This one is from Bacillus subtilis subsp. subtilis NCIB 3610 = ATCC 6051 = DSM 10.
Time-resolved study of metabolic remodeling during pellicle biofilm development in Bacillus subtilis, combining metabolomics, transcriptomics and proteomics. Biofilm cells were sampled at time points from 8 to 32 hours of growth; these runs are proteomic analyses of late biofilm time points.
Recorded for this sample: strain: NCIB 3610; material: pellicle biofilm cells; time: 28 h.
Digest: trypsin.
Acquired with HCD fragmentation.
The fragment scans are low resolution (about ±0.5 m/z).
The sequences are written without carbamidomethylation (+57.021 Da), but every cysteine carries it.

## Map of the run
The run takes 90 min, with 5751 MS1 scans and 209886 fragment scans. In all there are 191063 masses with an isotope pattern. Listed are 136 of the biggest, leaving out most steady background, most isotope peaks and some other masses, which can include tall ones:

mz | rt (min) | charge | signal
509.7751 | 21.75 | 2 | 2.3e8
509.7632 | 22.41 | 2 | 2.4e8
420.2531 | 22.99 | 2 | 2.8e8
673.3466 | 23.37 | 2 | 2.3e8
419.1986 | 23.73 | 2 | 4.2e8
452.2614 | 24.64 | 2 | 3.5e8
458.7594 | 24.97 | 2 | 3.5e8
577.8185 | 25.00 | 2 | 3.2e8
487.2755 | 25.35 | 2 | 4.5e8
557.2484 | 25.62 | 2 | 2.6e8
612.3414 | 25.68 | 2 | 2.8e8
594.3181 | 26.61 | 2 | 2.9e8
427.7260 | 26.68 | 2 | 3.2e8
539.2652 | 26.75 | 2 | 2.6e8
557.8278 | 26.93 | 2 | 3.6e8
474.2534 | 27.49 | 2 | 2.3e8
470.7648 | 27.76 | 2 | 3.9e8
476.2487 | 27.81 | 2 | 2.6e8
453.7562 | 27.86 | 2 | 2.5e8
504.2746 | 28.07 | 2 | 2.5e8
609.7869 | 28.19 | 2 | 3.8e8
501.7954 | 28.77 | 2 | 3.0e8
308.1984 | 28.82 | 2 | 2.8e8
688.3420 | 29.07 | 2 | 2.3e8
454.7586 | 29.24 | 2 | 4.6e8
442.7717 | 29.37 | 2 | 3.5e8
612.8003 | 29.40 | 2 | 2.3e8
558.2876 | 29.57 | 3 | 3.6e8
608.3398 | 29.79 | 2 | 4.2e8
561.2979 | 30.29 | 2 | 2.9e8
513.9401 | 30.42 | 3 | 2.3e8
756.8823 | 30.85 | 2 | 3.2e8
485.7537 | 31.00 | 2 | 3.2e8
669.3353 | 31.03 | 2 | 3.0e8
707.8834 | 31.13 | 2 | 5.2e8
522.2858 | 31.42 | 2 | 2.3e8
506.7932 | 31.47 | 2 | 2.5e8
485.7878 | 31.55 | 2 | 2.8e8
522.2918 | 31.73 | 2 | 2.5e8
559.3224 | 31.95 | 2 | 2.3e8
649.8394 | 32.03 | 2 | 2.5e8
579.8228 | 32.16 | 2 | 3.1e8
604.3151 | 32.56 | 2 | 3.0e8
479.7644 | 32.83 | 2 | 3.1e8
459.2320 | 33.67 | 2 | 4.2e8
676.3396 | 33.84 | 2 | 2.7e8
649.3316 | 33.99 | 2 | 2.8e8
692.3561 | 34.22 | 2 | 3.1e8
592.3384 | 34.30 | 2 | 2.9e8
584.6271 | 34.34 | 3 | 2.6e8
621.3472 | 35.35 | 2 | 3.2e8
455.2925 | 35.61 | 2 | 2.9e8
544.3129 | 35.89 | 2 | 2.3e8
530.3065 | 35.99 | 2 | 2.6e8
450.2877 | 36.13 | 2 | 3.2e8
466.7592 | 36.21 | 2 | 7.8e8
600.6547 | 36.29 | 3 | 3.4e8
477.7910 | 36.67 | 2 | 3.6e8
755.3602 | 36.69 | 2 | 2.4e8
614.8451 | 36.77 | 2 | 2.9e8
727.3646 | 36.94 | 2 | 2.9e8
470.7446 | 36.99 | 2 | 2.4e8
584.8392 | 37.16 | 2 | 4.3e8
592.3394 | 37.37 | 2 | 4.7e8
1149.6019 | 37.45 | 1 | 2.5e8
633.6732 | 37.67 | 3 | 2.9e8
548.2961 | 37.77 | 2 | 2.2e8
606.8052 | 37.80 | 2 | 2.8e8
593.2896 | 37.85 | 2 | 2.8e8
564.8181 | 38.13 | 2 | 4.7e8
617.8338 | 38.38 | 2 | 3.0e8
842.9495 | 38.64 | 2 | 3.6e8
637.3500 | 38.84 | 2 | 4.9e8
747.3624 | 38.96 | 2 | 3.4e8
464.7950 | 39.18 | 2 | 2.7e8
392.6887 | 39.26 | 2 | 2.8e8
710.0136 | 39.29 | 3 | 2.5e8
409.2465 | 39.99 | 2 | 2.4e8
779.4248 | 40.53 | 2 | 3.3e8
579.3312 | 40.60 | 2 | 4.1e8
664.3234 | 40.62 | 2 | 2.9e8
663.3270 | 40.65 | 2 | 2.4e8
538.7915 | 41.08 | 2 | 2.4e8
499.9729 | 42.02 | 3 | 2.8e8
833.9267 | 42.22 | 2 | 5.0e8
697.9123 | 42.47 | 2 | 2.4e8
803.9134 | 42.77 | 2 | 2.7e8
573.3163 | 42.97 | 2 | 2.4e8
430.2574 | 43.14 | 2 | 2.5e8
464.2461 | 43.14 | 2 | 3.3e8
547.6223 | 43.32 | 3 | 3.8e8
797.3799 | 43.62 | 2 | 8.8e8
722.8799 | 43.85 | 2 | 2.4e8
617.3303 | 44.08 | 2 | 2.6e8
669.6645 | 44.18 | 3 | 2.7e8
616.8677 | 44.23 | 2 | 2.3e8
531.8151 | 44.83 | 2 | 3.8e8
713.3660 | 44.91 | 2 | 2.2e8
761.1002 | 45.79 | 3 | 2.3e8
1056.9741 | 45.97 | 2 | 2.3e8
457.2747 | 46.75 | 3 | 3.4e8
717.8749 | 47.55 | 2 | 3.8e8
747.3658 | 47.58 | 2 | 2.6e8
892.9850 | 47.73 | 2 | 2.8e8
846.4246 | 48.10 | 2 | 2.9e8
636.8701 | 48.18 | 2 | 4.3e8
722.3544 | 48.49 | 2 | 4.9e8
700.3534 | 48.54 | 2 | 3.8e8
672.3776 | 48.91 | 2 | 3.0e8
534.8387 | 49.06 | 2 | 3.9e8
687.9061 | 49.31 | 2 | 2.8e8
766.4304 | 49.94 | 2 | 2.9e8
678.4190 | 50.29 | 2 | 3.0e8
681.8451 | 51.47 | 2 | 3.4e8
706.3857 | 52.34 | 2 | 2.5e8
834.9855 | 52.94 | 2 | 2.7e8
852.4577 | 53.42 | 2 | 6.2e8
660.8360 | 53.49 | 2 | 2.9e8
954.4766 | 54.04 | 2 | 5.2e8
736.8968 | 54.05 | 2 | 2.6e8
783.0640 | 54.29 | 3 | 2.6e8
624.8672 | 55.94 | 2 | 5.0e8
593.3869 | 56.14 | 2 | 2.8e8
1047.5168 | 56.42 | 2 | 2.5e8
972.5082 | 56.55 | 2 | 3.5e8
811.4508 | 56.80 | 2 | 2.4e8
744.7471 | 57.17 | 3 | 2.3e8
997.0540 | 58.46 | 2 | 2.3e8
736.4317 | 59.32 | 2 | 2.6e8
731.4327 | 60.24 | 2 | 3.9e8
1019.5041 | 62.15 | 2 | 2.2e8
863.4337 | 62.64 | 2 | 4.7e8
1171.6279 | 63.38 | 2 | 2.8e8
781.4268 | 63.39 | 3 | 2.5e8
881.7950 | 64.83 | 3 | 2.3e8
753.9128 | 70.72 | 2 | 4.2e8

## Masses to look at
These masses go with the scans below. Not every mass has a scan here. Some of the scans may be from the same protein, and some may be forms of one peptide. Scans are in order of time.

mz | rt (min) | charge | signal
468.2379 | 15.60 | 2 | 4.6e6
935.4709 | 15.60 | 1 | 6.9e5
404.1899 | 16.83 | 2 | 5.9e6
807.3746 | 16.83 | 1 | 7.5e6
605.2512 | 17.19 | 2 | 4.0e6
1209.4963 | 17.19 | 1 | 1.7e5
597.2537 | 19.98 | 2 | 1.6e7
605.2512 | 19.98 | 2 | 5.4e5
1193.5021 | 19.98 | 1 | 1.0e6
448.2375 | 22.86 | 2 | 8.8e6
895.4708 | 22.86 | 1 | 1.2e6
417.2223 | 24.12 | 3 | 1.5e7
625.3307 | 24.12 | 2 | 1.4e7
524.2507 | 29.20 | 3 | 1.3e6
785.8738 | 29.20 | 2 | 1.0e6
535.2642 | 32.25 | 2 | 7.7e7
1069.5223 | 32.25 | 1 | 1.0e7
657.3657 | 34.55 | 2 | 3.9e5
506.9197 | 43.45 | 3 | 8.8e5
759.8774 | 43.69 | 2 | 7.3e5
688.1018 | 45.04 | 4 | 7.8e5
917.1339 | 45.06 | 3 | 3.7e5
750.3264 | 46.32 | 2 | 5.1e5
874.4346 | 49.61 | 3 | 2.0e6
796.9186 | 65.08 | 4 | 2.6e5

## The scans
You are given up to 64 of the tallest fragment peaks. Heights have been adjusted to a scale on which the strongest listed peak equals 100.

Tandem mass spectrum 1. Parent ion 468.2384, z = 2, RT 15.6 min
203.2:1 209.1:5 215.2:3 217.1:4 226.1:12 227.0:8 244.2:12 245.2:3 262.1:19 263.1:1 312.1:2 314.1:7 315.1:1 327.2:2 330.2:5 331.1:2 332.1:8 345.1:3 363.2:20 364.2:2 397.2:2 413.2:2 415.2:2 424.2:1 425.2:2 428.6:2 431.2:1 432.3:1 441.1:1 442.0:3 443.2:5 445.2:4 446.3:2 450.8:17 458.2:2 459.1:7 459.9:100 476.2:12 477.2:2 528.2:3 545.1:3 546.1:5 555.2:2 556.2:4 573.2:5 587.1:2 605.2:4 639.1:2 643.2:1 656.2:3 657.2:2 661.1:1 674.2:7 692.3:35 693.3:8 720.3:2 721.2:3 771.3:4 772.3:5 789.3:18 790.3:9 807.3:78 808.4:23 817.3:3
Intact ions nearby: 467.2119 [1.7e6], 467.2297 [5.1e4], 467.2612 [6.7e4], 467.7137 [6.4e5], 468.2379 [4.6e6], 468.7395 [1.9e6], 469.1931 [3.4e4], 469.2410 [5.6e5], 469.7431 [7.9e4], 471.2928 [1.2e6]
Putative peptide: KDSELTDK
ID confidence: 99%
What each peak is: 226.1: b2-H2O+; 244.2: b2+; 262.1: y2+; 314.1: b3-NH3+; 345.1: y3-H2O+; 363.2: y3+; 364.2: y3+ isotope; 443.2: b4-NH3+; 458.2: y4-H2O+; 476.2: y4+; 477.2: y4+ isotope; 556.2: b5-NH3+; 573.2: b5+; 605.2: y5+; 656.2: b6-H2O+; 692.3: y6+; 693.3: y6+ isotope; 771.3: b7-H2O+; 772.3: b7-NH3+; 789.3: b7+; 807.3: y7+; 808.4: y7+ isotope

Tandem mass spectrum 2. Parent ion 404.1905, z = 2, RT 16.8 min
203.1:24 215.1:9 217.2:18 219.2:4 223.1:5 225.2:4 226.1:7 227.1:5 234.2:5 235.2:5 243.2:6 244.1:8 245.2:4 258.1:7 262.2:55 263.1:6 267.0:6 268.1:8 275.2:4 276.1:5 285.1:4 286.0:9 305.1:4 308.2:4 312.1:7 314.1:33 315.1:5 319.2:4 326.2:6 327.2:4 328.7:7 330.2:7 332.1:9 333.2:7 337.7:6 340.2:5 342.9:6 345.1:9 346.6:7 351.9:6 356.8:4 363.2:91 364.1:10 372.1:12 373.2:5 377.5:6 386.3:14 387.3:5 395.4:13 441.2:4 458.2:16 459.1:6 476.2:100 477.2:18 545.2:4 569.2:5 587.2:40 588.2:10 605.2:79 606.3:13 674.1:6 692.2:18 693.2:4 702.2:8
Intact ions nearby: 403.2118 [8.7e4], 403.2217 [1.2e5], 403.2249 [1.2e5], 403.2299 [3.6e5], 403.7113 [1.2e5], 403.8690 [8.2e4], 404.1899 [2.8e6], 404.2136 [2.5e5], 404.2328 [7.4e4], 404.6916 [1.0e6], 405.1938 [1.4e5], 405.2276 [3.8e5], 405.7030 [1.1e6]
Against scan 1, the neutral mass is about 128.10 Da lighter. The peaks in common include that scan's y2+, y3+, y4+, y5+ and y6+.
Putative peptide: DSELTDK
ID confidence: 99%
What each peak is: 203.1: b2+; 244.1: y2-H2O+; 262.2: y2+; 314.1: b3-H2O+; 332.1: b3+; 345.1: y3-H2O+; 363.2: y3+; 364.1: y3+ isotope; 395.4: precursor-H2O++; 458.2: y4-H2O+; 476.2: y4+; 477.2: y4+ isotope; 605.2: y5+; 606.3: y5+ isotope; 692.2: y6+; 693.2: y6+ isotope

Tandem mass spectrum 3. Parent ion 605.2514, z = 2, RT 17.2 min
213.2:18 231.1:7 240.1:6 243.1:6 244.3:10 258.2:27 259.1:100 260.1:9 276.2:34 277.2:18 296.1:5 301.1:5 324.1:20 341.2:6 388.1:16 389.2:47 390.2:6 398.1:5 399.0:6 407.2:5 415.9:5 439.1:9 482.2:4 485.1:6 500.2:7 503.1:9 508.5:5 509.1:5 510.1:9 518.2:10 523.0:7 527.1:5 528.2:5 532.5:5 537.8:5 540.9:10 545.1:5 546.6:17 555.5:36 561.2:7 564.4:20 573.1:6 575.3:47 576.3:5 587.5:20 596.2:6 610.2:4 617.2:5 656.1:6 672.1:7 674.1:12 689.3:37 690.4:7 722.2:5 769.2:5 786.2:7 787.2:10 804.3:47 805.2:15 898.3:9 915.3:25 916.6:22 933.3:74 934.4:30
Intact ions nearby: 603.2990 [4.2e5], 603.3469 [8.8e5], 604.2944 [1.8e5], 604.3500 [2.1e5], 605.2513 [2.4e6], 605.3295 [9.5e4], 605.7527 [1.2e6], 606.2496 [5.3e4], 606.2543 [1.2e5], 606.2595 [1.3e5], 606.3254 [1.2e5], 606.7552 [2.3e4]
Putative peptide: EM[Oxidation]EDNGELEK
ID confidence: 99%
What each peak is: 258.2: y2-H2O+; 259.1: b2-H2O+ or y2-NH3+; 276.2: y2+; 388.1: b3-H2O+; 389.2: y3+; 390.2: y3+ isotope; 500.2: y4-H2O+; 503.1: b4-H2O+; 518.2: y4+; 540.9: y9++; 575.3: y5+; 576.3: y5+ isotope; 596.2: precursor-H2O++; 617.2: b5-H2O+; 674.1: b6-H2O+; 689.3: y6+; 690.4: y6+ isotope; 804.3: y7+; 805.2: y7+ isotope; 915.3: y8-H2O+; 933.3: y8+

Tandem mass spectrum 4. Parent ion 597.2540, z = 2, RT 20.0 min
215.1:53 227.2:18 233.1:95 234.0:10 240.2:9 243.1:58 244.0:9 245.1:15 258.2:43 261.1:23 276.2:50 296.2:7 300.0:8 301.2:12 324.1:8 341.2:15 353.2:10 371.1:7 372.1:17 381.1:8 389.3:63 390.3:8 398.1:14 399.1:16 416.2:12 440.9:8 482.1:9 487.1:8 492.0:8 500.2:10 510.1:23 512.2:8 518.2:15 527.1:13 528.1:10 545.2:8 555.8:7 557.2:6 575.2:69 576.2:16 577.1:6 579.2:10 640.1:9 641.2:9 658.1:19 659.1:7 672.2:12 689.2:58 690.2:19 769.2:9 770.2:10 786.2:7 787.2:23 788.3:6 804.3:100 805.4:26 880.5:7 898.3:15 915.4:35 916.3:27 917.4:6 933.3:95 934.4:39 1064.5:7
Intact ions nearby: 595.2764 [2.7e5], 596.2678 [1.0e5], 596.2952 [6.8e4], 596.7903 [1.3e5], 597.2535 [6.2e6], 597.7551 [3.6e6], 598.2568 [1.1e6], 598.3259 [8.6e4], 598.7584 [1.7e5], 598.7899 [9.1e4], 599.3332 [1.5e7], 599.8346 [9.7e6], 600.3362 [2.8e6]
Compared with scan 3, this peptide measures about 15.99 Da lighter. The peaks in common include that scan's y2+, y3+, y4+, y5+, y6+, y7+ and y8+.
Putative peptide: EMEDNGELEK
ID confidence: 99%
What each peak is: 233.1: a2+; 243.1: b2-H2O+; 261.1: b2+; 276.2: y2+; 371.1: y3-H2O+; 372.1: y3-NH3+ or b3-H2O+; 389.3: y3+; 390.3: y3+ isotope; 487.1: b4-H2O+; 500.2: y4-H2O+; 518.2: y4+; 557.2: y5-H2O+; 575.2: y5+; 576.2: y5+ isotope; 658.1: b6-H2O+; 672.2: y6-NH3+; 689.2: y6+; 690.2: y6+ isotope; 786.2: y7-H2O+; 787.2: y7-NH3+ or b7-H2O+; 804.3: y7+; 805.4: y7+ isotope; 933.3: y8+; 934.4: y8+ isotope; 1064.5: y9+

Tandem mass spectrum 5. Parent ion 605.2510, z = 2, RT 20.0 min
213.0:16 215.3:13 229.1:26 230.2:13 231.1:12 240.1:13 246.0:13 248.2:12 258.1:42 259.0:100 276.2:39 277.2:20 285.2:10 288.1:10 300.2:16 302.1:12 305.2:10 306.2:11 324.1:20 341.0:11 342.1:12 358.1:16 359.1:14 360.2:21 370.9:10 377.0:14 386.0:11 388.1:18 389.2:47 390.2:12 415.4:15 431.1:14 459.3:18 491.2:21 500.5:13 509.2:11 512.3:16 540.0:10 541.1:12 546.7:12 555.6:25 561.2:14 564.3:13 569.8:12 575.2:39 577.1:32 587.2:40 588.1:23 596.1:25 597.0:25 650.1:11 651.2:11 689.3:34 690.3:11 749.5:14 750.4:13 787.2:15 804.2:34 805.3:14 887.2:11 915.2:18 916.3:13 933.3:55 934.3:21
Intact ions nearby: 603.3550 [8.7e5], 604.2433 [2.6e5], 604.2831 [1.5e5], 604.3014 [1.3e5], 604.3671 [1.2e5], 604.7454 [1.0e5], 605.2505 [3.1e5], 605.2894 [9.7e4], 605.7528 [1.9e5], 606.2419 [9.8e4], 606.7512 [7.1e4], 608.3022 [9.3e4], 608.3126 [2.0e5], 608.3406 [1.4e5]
The same precursor as scan 3, but 3 min later. Shared peaks include scan 3's y2+, y3+, y5+, y6+, y7+ and y8+.
Putative peptide: EM[Oxidation]EDNGELEK
ID confidence: 99%
What each peak is: 259.0: b2-H2O+; 276.2: y2+; 288.1: y5++; 388.1: b3-H2O+; 389.2: y3+; 390.2: y3+ isotope; 575.2: y5+; 596.1: precursor-H2O++; 689.3: y6+; 690.3: y6+ isotope; 804.2: y7+; 805.3: y7+ isotope; 933.3: y8+

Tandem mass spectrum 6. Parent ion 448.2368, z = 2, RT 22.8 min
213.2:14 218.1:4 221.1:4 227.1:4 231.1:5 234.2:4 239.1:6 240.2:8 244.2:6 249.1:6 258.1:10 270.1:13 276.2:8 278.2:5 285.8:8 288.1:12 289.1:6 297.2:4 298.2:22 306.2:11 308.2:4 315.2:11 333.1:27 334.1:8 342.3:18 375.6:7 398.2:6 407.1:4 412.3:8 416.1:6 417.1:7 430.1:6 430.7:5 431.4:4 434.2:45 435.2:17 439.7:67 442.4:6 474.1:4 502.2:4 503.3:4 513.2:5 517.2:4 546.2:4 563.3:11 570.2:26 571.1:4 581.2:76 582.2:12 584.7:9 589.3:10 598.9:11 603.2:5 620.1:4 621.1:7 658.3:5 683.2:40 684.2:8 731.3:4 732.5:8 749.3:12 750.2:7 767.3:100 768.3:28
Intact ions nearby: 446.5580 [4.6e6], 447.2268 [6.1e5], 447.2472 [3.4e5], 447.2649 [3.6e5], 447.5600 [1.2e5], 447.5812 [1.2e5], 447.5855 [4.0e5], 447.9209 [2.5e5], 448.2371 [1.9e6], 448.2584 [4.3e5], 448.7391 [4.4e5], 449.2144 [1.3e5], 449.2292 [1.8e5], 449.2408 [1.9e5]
Putative peptide: KWFTGEK
ID confidence: 99%
What each peak is: 258.1: y2-H2O+; 276.2: y2+; 297.2: b2-H2O+; 298.2: b2-NH3+; 315.2: b2+; 333.1: y3+; 416.1: y4-H2O+; 434.2: y4+; 435.2: y4+ isotope; 546.2: b4-NH3+; 563.3: b4+; 581.2: y5+; 582.2: y5+ isotope; 603.2: b5-NH3+; 731.3: b6-H2O+; 749.3: b6+; 767.3: y6+; 768.3: y6+ isotope

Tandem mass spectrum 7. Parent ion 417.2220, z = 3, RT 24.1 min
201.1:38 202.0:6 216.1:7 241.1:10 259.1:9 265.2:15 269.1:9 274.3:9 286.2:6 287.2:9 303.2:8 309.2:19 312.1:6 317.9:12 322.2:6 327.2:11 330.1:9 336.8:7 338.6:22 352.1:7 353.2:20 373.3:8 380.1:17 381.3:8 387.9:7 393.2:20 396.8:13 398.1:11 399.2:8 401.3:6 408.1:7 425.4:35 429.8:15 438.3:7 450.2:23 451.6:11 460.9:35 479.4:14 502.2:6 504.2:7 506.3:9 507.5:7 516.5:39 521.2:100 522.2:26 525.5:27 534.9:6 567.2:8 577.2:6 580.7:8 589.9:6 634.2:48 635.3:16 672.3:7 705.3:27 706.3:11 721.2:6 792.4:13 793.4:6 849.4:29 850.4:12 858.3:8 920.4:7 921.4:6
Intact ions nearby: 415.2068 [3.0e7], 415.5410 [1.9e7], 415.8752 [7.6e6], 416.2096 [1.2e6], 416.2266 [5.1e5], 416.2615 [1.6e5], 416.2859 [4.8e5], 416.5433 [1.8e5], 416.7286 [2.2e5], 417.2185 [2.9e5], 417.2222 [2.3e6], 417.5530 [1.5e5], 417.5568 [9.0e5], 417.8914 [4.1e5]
Putative peptide: AEEAGSAIAFRK
ID confidence: 99%
What each peak is: 201.1: b2+; 286.2: y2-NH3+; 303.2: y2+; 312.1: b3-H2O+; 330.1: b3+; 353.2: y6++; 396.8: y7++; 425.4: y8++; 450.2: y3+; 460.9: y9++; 504.2: y4-NH3+; 521.2: y4+; 522.2: y4+ isotope; 525.5: y10++; 589.9: y11++; 634.2: y5+; 635.3: y5+ isotope; 705.3: y6+; 706.3: y6+ isotope; 792.4: y7+; 793.4: y7+ isotope; 849.4: y8+; 850.4: y8+ isotope; 920.4: y9+

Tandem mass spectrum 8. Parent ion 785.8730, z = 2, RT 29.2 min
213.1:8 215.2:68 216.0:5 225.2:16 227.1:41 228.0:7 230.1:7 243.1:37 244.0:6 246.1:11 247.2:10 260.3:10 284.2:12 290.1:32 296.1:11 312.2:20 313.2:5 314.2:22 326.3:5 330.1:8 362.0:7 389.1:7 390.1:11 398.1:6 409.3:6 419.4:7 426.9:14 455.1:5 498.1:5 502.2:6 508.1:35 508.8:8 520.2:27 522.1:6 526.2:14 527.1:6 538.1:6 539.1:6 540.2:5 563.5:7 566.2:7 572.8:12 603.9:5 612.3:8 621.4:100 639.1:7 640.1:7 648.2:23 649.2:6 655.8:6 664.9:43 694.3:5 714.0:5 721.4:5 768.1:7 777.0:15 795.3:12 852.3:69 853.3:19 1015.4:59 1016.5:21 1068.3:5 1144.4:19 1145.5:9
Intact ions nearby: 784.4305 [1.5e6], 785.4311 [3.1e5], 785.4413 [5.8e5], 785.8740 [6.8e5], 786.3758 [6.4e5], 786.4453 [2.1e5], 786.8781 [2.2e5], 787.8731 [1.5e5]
Putative peptide: ELSPEYGFKTEDR
ID confidence: 99%
What each peak is: 215.2: a2+; 225.2: b2-H2O+; 243.1: b2+; 290.1: y2+; 312.2: b3-H2O+; 330.1: b3+; 398.1: y6++; 409.3: b4-H2O+; 426.9: y7++; 502.2: y4-H2O+; 508.1: y8++; 520.2: y4+; 526.2: b9++; 538.1: b5-H2O+; 539.1: b5-NH3+; 572.8: y9++; 621.4: y10++; 648.2: y5+; 649.2: y5+ isotope; 664.9: y11++; 721.4: y12++; 777.0: precursor-H2O++; 795.3: y6+; 852.3: y7+; 853.3: y7+ isotope; 1015.4: y8+; 1016.5: y8+ isotope; 1144.4: y9+; 1145.5: y9+ isotope

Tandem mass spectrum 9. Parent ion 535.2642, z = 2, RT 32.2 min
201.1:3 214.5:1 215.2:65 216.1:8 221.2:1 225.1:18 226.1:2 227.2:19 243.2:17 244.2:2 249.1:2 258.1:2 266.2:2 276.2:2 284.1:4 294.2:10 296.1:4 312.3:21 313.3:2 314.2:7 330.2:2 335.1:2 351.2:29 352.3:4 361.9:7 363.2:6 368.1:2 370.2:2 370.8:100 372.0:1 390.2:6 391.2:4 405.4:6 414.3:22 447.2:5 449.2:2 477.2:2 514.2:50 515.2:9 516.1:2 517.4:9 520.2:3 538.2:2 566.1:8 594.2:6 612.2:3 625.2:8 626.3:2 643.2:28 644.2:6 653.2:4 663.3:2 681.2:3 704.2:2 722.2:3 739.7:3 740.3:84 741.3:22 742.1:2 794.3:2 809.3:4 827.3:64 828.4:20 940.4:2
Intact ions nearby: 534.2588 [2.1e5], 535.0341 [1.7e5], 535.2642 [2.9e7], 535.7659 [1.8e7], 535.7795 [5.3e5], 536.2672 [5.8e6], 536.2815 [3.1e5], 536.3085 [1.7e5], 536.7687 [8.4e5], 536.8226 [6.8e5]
Compared with scan 8, this peptide measures about 501.22 Da lighter. Shared peaks include scan 8's b2+ and b3+. Shifted by that mass, divided by the ion's charge: scan 8's y6+ to 294.2 (y2+ here), y7+ to 351.2 (y3+ here), y8+ to 514.2 (y4+ here), y9+ to 643.2 (y5+ here), y10++ to 370.8 (y6++ here).
Putative peptide: ELSPEYGFK
ID confidence: 99%
What each peak is: 215.2: a2+; 225.1: b2-H2O+; 243.2: b2+; 294.2: y2+; 312.3: b3-H2O+; 330.2: b3+; 351.2: y3+; 352.3: y3+ isotope; 370.8: y6++; 414.3: y7++; 514.2: y4+; 515.2: y4+ isotope; 538.2: b5-H2O+; 625.2: y5-H2O+; 643.2: y5+; 644.2: y5+ isotope; 722.2: y6-H2O+; 740.3: y6+; 741.3: y6+ isotope; 809.3: y7-H2O+; 827.3: y7+; 828.4: y7+ isotope; 940.4: y8+

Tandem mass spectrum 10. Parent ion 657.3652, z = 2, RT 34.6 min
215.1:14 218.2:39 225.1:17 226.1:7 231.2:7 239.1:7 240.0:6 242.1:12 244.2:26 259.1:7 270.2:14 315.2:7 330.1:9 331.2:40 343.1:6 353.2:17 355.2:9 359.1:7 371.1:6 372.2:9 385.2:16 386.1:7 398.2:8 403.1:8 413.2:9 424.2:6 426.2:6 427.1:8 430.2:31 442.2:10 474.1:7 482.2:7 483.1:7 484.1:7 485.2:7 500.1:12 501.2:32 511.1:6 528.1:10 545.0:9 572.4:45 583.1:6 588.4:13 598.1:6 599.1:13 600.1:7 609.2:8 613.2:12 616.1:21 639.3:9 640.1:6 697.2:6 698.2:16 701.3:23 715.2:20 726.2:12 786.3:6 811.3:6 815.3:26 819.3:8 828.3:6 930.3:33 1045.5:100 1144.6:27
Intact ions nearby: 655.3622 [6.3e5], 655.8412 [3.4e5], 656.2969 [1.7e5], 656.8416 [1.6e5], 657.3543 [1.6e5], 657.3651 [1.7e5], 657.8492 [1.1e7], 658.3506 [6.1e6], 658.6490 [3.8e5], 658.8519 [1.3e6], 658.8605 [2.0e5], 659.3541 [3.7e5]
Putative peptide: [Gln->pyro-Glu]-QFGSGQIIQKPK
ID confidence: 99%
What each peak is: 231.2: a2+; 242.1: b2-NH3+; 244.2: y2+; 259.1: b2+; 355.2: y3-NH3+; 372.2: y3+; 385.2: b4-H2O+; 403.1: b4+; 442.2: b5-H2O+; 482.2: y4-H2O+; 500.1: y4+ or y9++; 528.1: y10++; 588.4: b6+; 613.2: y5+; 701.3: b7+; 726.2: y6+; 786.3: a8+

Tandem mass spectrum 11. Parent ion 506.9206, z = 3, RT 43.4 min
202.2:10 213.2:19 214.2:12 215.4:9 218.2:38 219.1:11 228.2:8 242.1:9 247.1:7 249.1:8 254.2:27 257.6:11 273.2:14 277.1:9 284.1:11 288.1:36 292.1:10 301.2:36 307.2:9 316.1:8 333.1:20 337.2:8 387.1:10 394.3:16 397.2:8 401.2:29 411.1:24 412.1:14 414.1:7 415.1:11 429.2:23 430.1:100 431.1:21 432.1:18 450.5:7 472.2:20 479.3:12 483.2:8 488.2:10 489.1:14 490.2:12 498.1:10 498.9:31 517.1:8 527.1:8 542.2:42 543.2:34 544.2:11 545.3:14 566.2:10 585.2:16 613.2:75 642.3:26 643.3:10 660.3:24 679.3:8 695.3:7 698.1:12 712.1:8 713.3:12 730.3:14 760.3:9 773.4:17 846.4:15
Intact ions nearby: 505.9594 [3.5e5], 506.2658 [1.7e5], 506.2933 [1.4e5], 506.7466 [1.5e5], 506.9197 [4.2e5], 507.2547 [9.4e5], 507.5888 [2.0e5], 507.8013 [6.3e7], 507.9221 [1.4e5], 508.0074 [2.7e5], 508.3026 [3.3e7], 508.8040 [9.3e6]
Putative peptide: SNDDLQGFVIPDAK
ID confidence: 99%
What each peak is: 218.2: y2+; 316.1: y3-NH3+; 333.1: y3+; 337.2: b6++; 414.1: b4-H2O+; 430.1: y4+; 431.1: y4+ isotope; 527.1: b5-H2O+; 545.3: b10++ or b5+; 642.3: y6+; 643.3: y6+ isotope; 730.3: b7+; 846.4: y8+

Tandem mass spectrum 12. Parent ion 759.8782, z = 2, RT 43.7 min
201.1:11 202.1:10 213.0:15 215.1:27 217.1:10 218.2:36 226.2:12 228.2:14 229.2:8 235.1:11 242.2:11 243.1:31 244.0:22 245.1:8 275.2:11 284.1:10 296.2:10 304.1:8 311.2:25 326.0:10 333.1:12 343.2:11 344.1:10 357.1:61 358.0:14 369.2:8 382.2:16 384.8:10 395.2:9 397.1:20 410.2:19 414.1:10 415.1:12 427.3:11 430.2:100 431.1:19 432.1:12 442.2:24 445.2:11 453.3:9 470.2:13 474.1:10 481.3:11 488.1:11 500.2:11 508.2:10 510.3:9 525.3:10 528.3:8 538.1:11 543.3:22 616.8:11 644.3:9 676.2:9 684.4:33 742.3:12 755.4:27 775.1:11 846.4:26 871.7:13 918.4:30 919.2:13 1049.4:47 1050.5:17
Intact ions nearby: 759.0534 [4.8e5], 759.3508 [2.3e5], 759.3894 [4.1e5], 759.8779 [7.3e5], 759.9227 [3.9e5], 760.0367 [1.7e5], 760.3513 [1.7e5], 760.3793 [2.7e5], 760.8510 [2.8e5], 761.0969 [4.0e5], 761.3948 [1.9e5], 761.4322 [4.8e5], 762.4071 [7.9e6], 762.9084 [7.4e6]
The same neutral mass as scan 11, in a different charge state and at about the same time. The peaks in common include scan 11's y2+, y3+, y4+ and y8+.
Putative peptide: SNDDLQGFVIPDAK
ID confidence: 99%
What each peak is: 201.1: y2-NH3+; 218.2: y2+; 333.1: y3+; 395.2: y7++; 414.1: b4-H2O+; 415.1: b4-NH3+; 430.2: y4+; 431.1: y4+ isotope; 525.3: y5-H2O+; 528.3: b5-NH3+; 543.3: y5+; 846.4: y8+

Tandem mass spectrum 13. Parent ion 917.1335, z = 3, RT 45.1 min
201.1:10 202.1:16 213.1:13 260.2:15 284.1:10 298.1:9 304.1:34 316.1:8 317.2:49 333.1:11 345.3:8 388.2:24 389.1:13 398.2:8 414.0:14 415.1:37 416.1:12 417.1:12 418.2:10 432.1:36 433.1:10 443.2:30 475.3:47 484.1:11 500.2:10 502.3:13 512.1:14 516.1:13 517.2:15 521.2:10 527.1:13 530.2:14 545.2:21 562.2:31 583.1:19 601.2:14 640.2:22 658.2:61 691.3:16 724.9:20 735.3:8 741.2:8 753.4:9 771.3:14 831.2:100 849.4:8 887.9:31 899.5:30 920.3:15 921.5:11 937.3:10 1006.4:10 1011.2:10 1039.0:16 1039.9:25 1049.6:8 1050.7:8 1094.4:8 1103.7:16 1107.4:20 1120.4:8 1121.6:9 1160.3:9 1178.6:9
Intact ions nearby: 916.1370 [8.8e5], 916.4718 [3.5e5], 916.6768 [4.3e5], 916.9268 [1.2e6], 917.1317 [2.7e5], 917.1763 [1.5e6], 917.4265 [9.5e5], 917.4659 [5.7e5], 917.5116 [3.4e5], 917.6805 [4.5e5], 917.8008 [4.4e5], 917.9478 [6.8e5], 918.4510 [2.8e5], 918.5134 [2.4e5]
Putative peptide: SNDDLQGFVIPDAKAEEAGSAIAFRK
ID confidence: 99%
What each peak is: 202.1: b2+; 317.2: b3+; 415.1: b4-NH3+; 416.1: b4-NH3+ isotope; 432.1: b4+; 433.1: b4+ isotope; 517.2: a5+; 521.2: y4+; 527.1: b5-H2O+; 545.2: b5+; 724.9: y14++; 831.2: y16++; 849.4: y8+; 887.9: y17++; 937.3: y18++; 1039.0: y20++; 1049.6: y10+; 1178.6: y11+

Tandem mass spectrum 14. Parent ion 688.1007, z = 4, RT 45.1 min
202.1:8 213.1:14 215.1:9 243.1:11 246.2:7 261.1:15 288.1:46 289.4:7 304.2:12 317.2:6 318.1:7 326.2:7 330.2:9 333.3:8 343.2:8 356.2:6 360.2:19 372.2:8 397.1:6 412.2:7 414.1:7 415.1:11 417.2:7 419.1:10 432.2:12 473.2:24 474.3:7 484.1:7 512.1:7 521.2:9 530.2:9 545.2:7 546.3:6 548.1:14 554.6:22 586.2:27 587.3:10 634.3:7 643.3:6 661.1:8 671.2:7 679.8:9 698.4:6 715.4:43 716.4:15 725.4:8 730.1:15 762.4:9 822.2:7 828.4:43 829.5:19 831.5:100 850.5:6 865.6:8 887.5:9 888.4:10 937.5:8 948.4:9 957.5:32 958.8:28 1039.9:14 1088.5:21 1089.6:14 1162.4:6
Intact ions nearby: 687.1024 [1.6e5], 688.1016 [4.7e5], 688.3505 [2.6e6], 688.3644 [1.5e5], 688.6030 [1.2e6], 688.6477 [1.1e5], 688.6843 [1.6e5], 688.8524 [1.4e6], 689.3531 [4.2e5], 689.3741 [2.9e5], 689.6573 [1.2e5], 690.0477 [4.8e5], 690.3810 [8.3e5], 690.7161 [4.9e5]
The same neutral mass as scan 13, at another charge and at about the same time. Shared peaks include that scan's b2+, b3+, b4+, b5+, y4+, y17++ and y18++.
Putative peptide: SNDDLQGFVIPDAKAEEAGSAIAFRK
ID confidence: 98%
What each peak is: 202.1: b2+; 261.1: y4++; 317.2: b3+; 414.1: b4-H2O+; 415.1: b4-NH3+; 432.2: b4+; 521.2: y4+; 545.2: b5+; 554.6: y16+++; 634.3: y5+; 887.5: y17++; 888.4: y25+++; 937.5: y18++; 948.4: a9+

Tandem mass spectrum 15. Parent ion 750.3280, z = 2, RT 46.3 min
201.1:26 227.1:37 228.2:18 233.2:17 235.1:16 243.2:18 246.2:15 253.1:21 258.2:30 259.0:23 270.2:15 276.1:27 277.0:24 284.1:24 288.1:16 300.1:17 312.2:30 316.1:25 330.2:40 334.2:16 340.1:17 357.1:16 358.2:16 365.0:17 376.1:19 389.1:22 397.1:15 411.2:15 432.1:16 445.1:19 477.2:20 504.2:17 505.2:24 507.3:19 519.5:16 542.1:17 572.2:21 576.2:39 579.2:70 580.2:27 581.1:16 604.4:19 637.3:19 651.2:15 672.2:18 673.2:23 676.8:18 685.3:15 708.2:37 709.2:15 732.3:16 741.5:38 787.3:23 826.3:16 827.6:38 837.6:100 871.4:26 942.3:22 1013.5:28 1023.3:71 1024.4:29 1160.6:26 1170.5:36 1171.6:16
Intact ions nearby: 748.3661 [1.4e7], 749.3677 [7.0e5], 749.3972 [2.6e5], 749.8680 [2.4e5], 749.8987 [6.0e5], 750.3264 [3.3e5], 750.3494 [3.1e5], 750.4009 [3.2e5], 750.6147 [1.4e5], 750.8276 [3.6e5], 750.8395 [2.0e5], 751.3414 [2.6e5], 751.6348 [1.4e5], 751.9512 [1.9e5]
Putative peptide: EAEFWEEFQER
ID confidence: 99%
What each peak is: 201.1: b2+; 312.2: b3-H2O+; 330.2: b3+; 432.1: y3+; 477.2: b4+; 579.2: y4+; 580.2: y4+ isotope; 708.2: y5+; 709.2: y5+ isotope; 741.5: precursor-H2O++; 837.6: y6+; 1023.3: y7+; 1024.4: y7+ isotope; 1170.5: y8+; 1171.6: y8+ isotope

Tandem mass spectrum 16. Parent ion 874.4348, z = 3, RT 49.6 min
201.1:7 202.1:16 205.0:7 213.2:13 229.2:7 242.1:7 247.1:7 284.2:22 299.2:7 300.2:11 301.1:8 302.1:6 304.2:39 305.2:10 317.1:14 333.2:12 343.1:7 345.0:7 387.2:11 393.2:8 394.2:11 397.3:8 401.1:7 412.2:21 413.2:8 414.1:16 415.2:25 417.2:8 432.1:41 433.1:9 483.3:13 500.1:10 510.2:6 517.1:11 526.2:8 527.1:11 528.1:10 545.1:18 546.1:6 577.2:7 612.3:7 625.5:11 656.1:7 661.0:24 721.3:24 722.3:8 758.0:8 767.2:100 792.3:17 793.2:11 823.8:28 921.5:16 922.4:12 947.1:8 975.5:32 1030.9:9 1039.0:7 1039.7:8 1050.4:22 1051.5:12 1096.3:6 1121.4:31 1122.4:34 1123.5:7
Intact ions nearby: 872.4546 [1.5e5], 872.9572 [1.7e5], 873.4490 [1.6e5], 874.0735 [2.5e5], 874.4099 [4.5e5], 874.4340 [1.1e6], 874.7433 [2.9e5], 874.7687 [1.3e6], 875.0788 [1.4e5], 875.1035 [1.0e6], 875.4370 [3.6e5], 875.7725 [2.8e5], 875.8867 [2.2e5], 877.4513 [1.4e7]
Compared with scan 14, the neutral mass is about 128.09 Da lighter. Shared peaks include that scan's b2+, b3+, b4+ and b5+. Moved by the same mass, divided by the ion's charge: scan 14's y4+ to 393.2 (y3+ here), y17++ to 823.8 (y16++ here).
Putative peptide: SNDDLQGFVIPDAKAEEAGSAIAFR
ID confidence: 99%
What each peak is: 202.1: b2+; 304.2: y2-H2O+; 317.1: b3+; 393.2: y3+; 414.1: b4-H2O+; 417.2: y12+++; 432.1: b4+; 433.1: b4+ isotope; 527.1: b5-H2O+; 545.1: b5+; 546.1: b5+ isotope; 577.2: y5+; 625.5: y12++; 656.1: b6-NH3+; 661.0: y13++; 721.3: y7+; 722.3: y7+ isotope; 758.0: y15-H2O++; 767.2: y15++; 792.3: y8+; 823.8: y16++; 921.5: y9+; 975.5: y19++; 1039.0: y20++; 1050.4: y10+; 1051.5: y10+ isotope; 1121.4: y11+

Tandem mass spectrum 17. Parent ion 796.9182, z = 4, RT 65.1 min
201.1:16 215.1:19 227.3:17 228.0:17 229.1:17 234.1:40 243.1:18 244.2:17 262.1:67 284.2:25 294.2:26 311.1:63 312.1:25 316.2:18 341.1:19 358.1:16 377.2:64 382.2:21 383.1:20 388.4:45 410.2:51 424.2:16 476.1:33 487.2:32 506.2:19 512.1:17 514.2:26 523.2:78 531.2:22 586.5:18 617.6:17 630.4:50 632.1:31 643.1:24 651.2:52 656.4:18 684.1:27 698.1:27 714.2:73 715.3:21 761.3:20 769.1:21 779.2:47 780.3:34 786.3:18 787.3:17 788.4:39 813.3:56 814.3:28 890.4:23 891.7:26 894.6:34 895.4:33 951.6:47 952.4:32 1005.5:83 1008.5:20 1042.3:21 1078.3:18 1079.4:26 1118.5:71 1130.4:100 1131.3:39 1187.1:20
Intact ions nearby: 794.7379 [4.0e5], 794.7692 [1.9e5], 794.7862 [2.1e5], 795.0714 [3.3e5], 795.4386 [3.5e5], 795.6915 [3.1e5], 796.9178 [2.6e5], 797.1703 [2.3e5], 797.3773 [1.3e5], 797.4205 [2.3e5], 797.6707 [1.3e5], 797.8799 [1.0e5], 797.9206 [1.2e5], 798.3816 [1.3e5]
Putative peptide: ISDLVQEIKSDRFDAAIIEDIVAEGYFK
ID confidence: 99%
What each peak is: 201.1: b2+; 294.2: y2+; 316.2: b3+; 514.2: y4+; 643.1: y5+; 656.4: b6+; 714.2: y6+; 715.3: y6+ isotope; 813.3: y7+; 814.3: y7+ isotope; 951.6: b17++; 1008.5: b9-H2O+ or b18++; 1130.4: b20++; 1187.1: b21++

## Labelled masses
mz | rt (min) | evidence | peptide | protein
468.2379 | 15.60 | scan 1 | KDSELTDK | artP
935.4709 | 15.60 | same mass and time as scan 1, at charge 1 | KDSELTDK | artP
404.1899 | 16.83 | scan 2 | DSELTDK | artP
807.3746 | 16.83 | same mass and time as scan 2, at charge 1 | DSELTDK | artP
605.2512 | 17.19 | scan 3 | EM[Oxidation]EDNGELEK | artP
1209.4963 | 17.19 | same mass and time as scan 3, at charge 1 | EM[Oxidation]EDNGELEK | artP
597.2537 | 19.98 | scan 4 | EMEDNGELEK | artP
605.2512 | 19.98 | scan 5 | EM[Oxidation]EDNGELEK | artP
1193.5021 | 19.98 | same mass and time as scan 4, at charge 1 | EMEDNGELEK | artP
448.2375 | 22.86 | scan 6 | KWFTGEK | artP
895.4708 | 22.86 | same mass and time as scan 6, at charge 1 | KWFTGEK | artP
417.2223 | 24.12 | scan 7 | AEEAGSAIAFRK | artP
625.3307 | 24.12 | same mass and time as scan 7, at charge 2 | AEEAGSAIAFRK | artP
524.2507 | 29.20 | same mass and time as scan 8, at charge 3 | ELSPEYGFKTEDR | artP
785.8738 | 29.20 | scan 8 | ELSPEYGFKTEDR | artP
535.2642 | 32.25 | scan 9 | ELSPEYGFK | artP
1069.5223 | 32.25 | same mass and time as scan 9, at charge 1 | ELSPEYGFK | artP
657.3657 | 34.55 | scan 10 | [Gln->pyro-Glu]-QFGSGQIIQKPK | skfF
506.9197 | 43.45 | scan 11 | SNDDLQGFVIPDAK | artP
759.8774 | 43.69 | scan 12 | SNDDLQGFVIPDAK | artP
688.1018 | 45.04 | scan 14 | SNDDLQGFVIPDAKAEEAGSAIAFRK | artP
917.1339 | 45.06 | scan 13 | SNDDLQGFVIPDAKAEEAGSAIAFRK | artP
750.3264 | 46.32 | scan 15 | EAEFWEEFQER | skfF
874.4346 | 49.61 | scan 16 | SNDDLQGFVIPDAKAEEAGSAIAFR | artP
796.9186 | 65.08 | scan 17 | ISDLVQEIKSDRFDAAIIEDIVAEGYFK | artP

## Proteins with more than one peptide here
- Scans 1, 2, 3, 4, 5, 6, 7, 8, 9, 11, 12, 13, 14, 16 and 17: 11 peptides of Arginine-binding extracellular protein ArtP (artP, P54535). These scans cover residues 154-166, 169-229, 236-245 and 249-255 of its 255 residues.
- Scans 10 and 15: 2 peptides of Putative bacteriocin-SkfA transport system permease protein SkfF (skfF, O31428). These scans cover residues 223-245 of its 447 residues.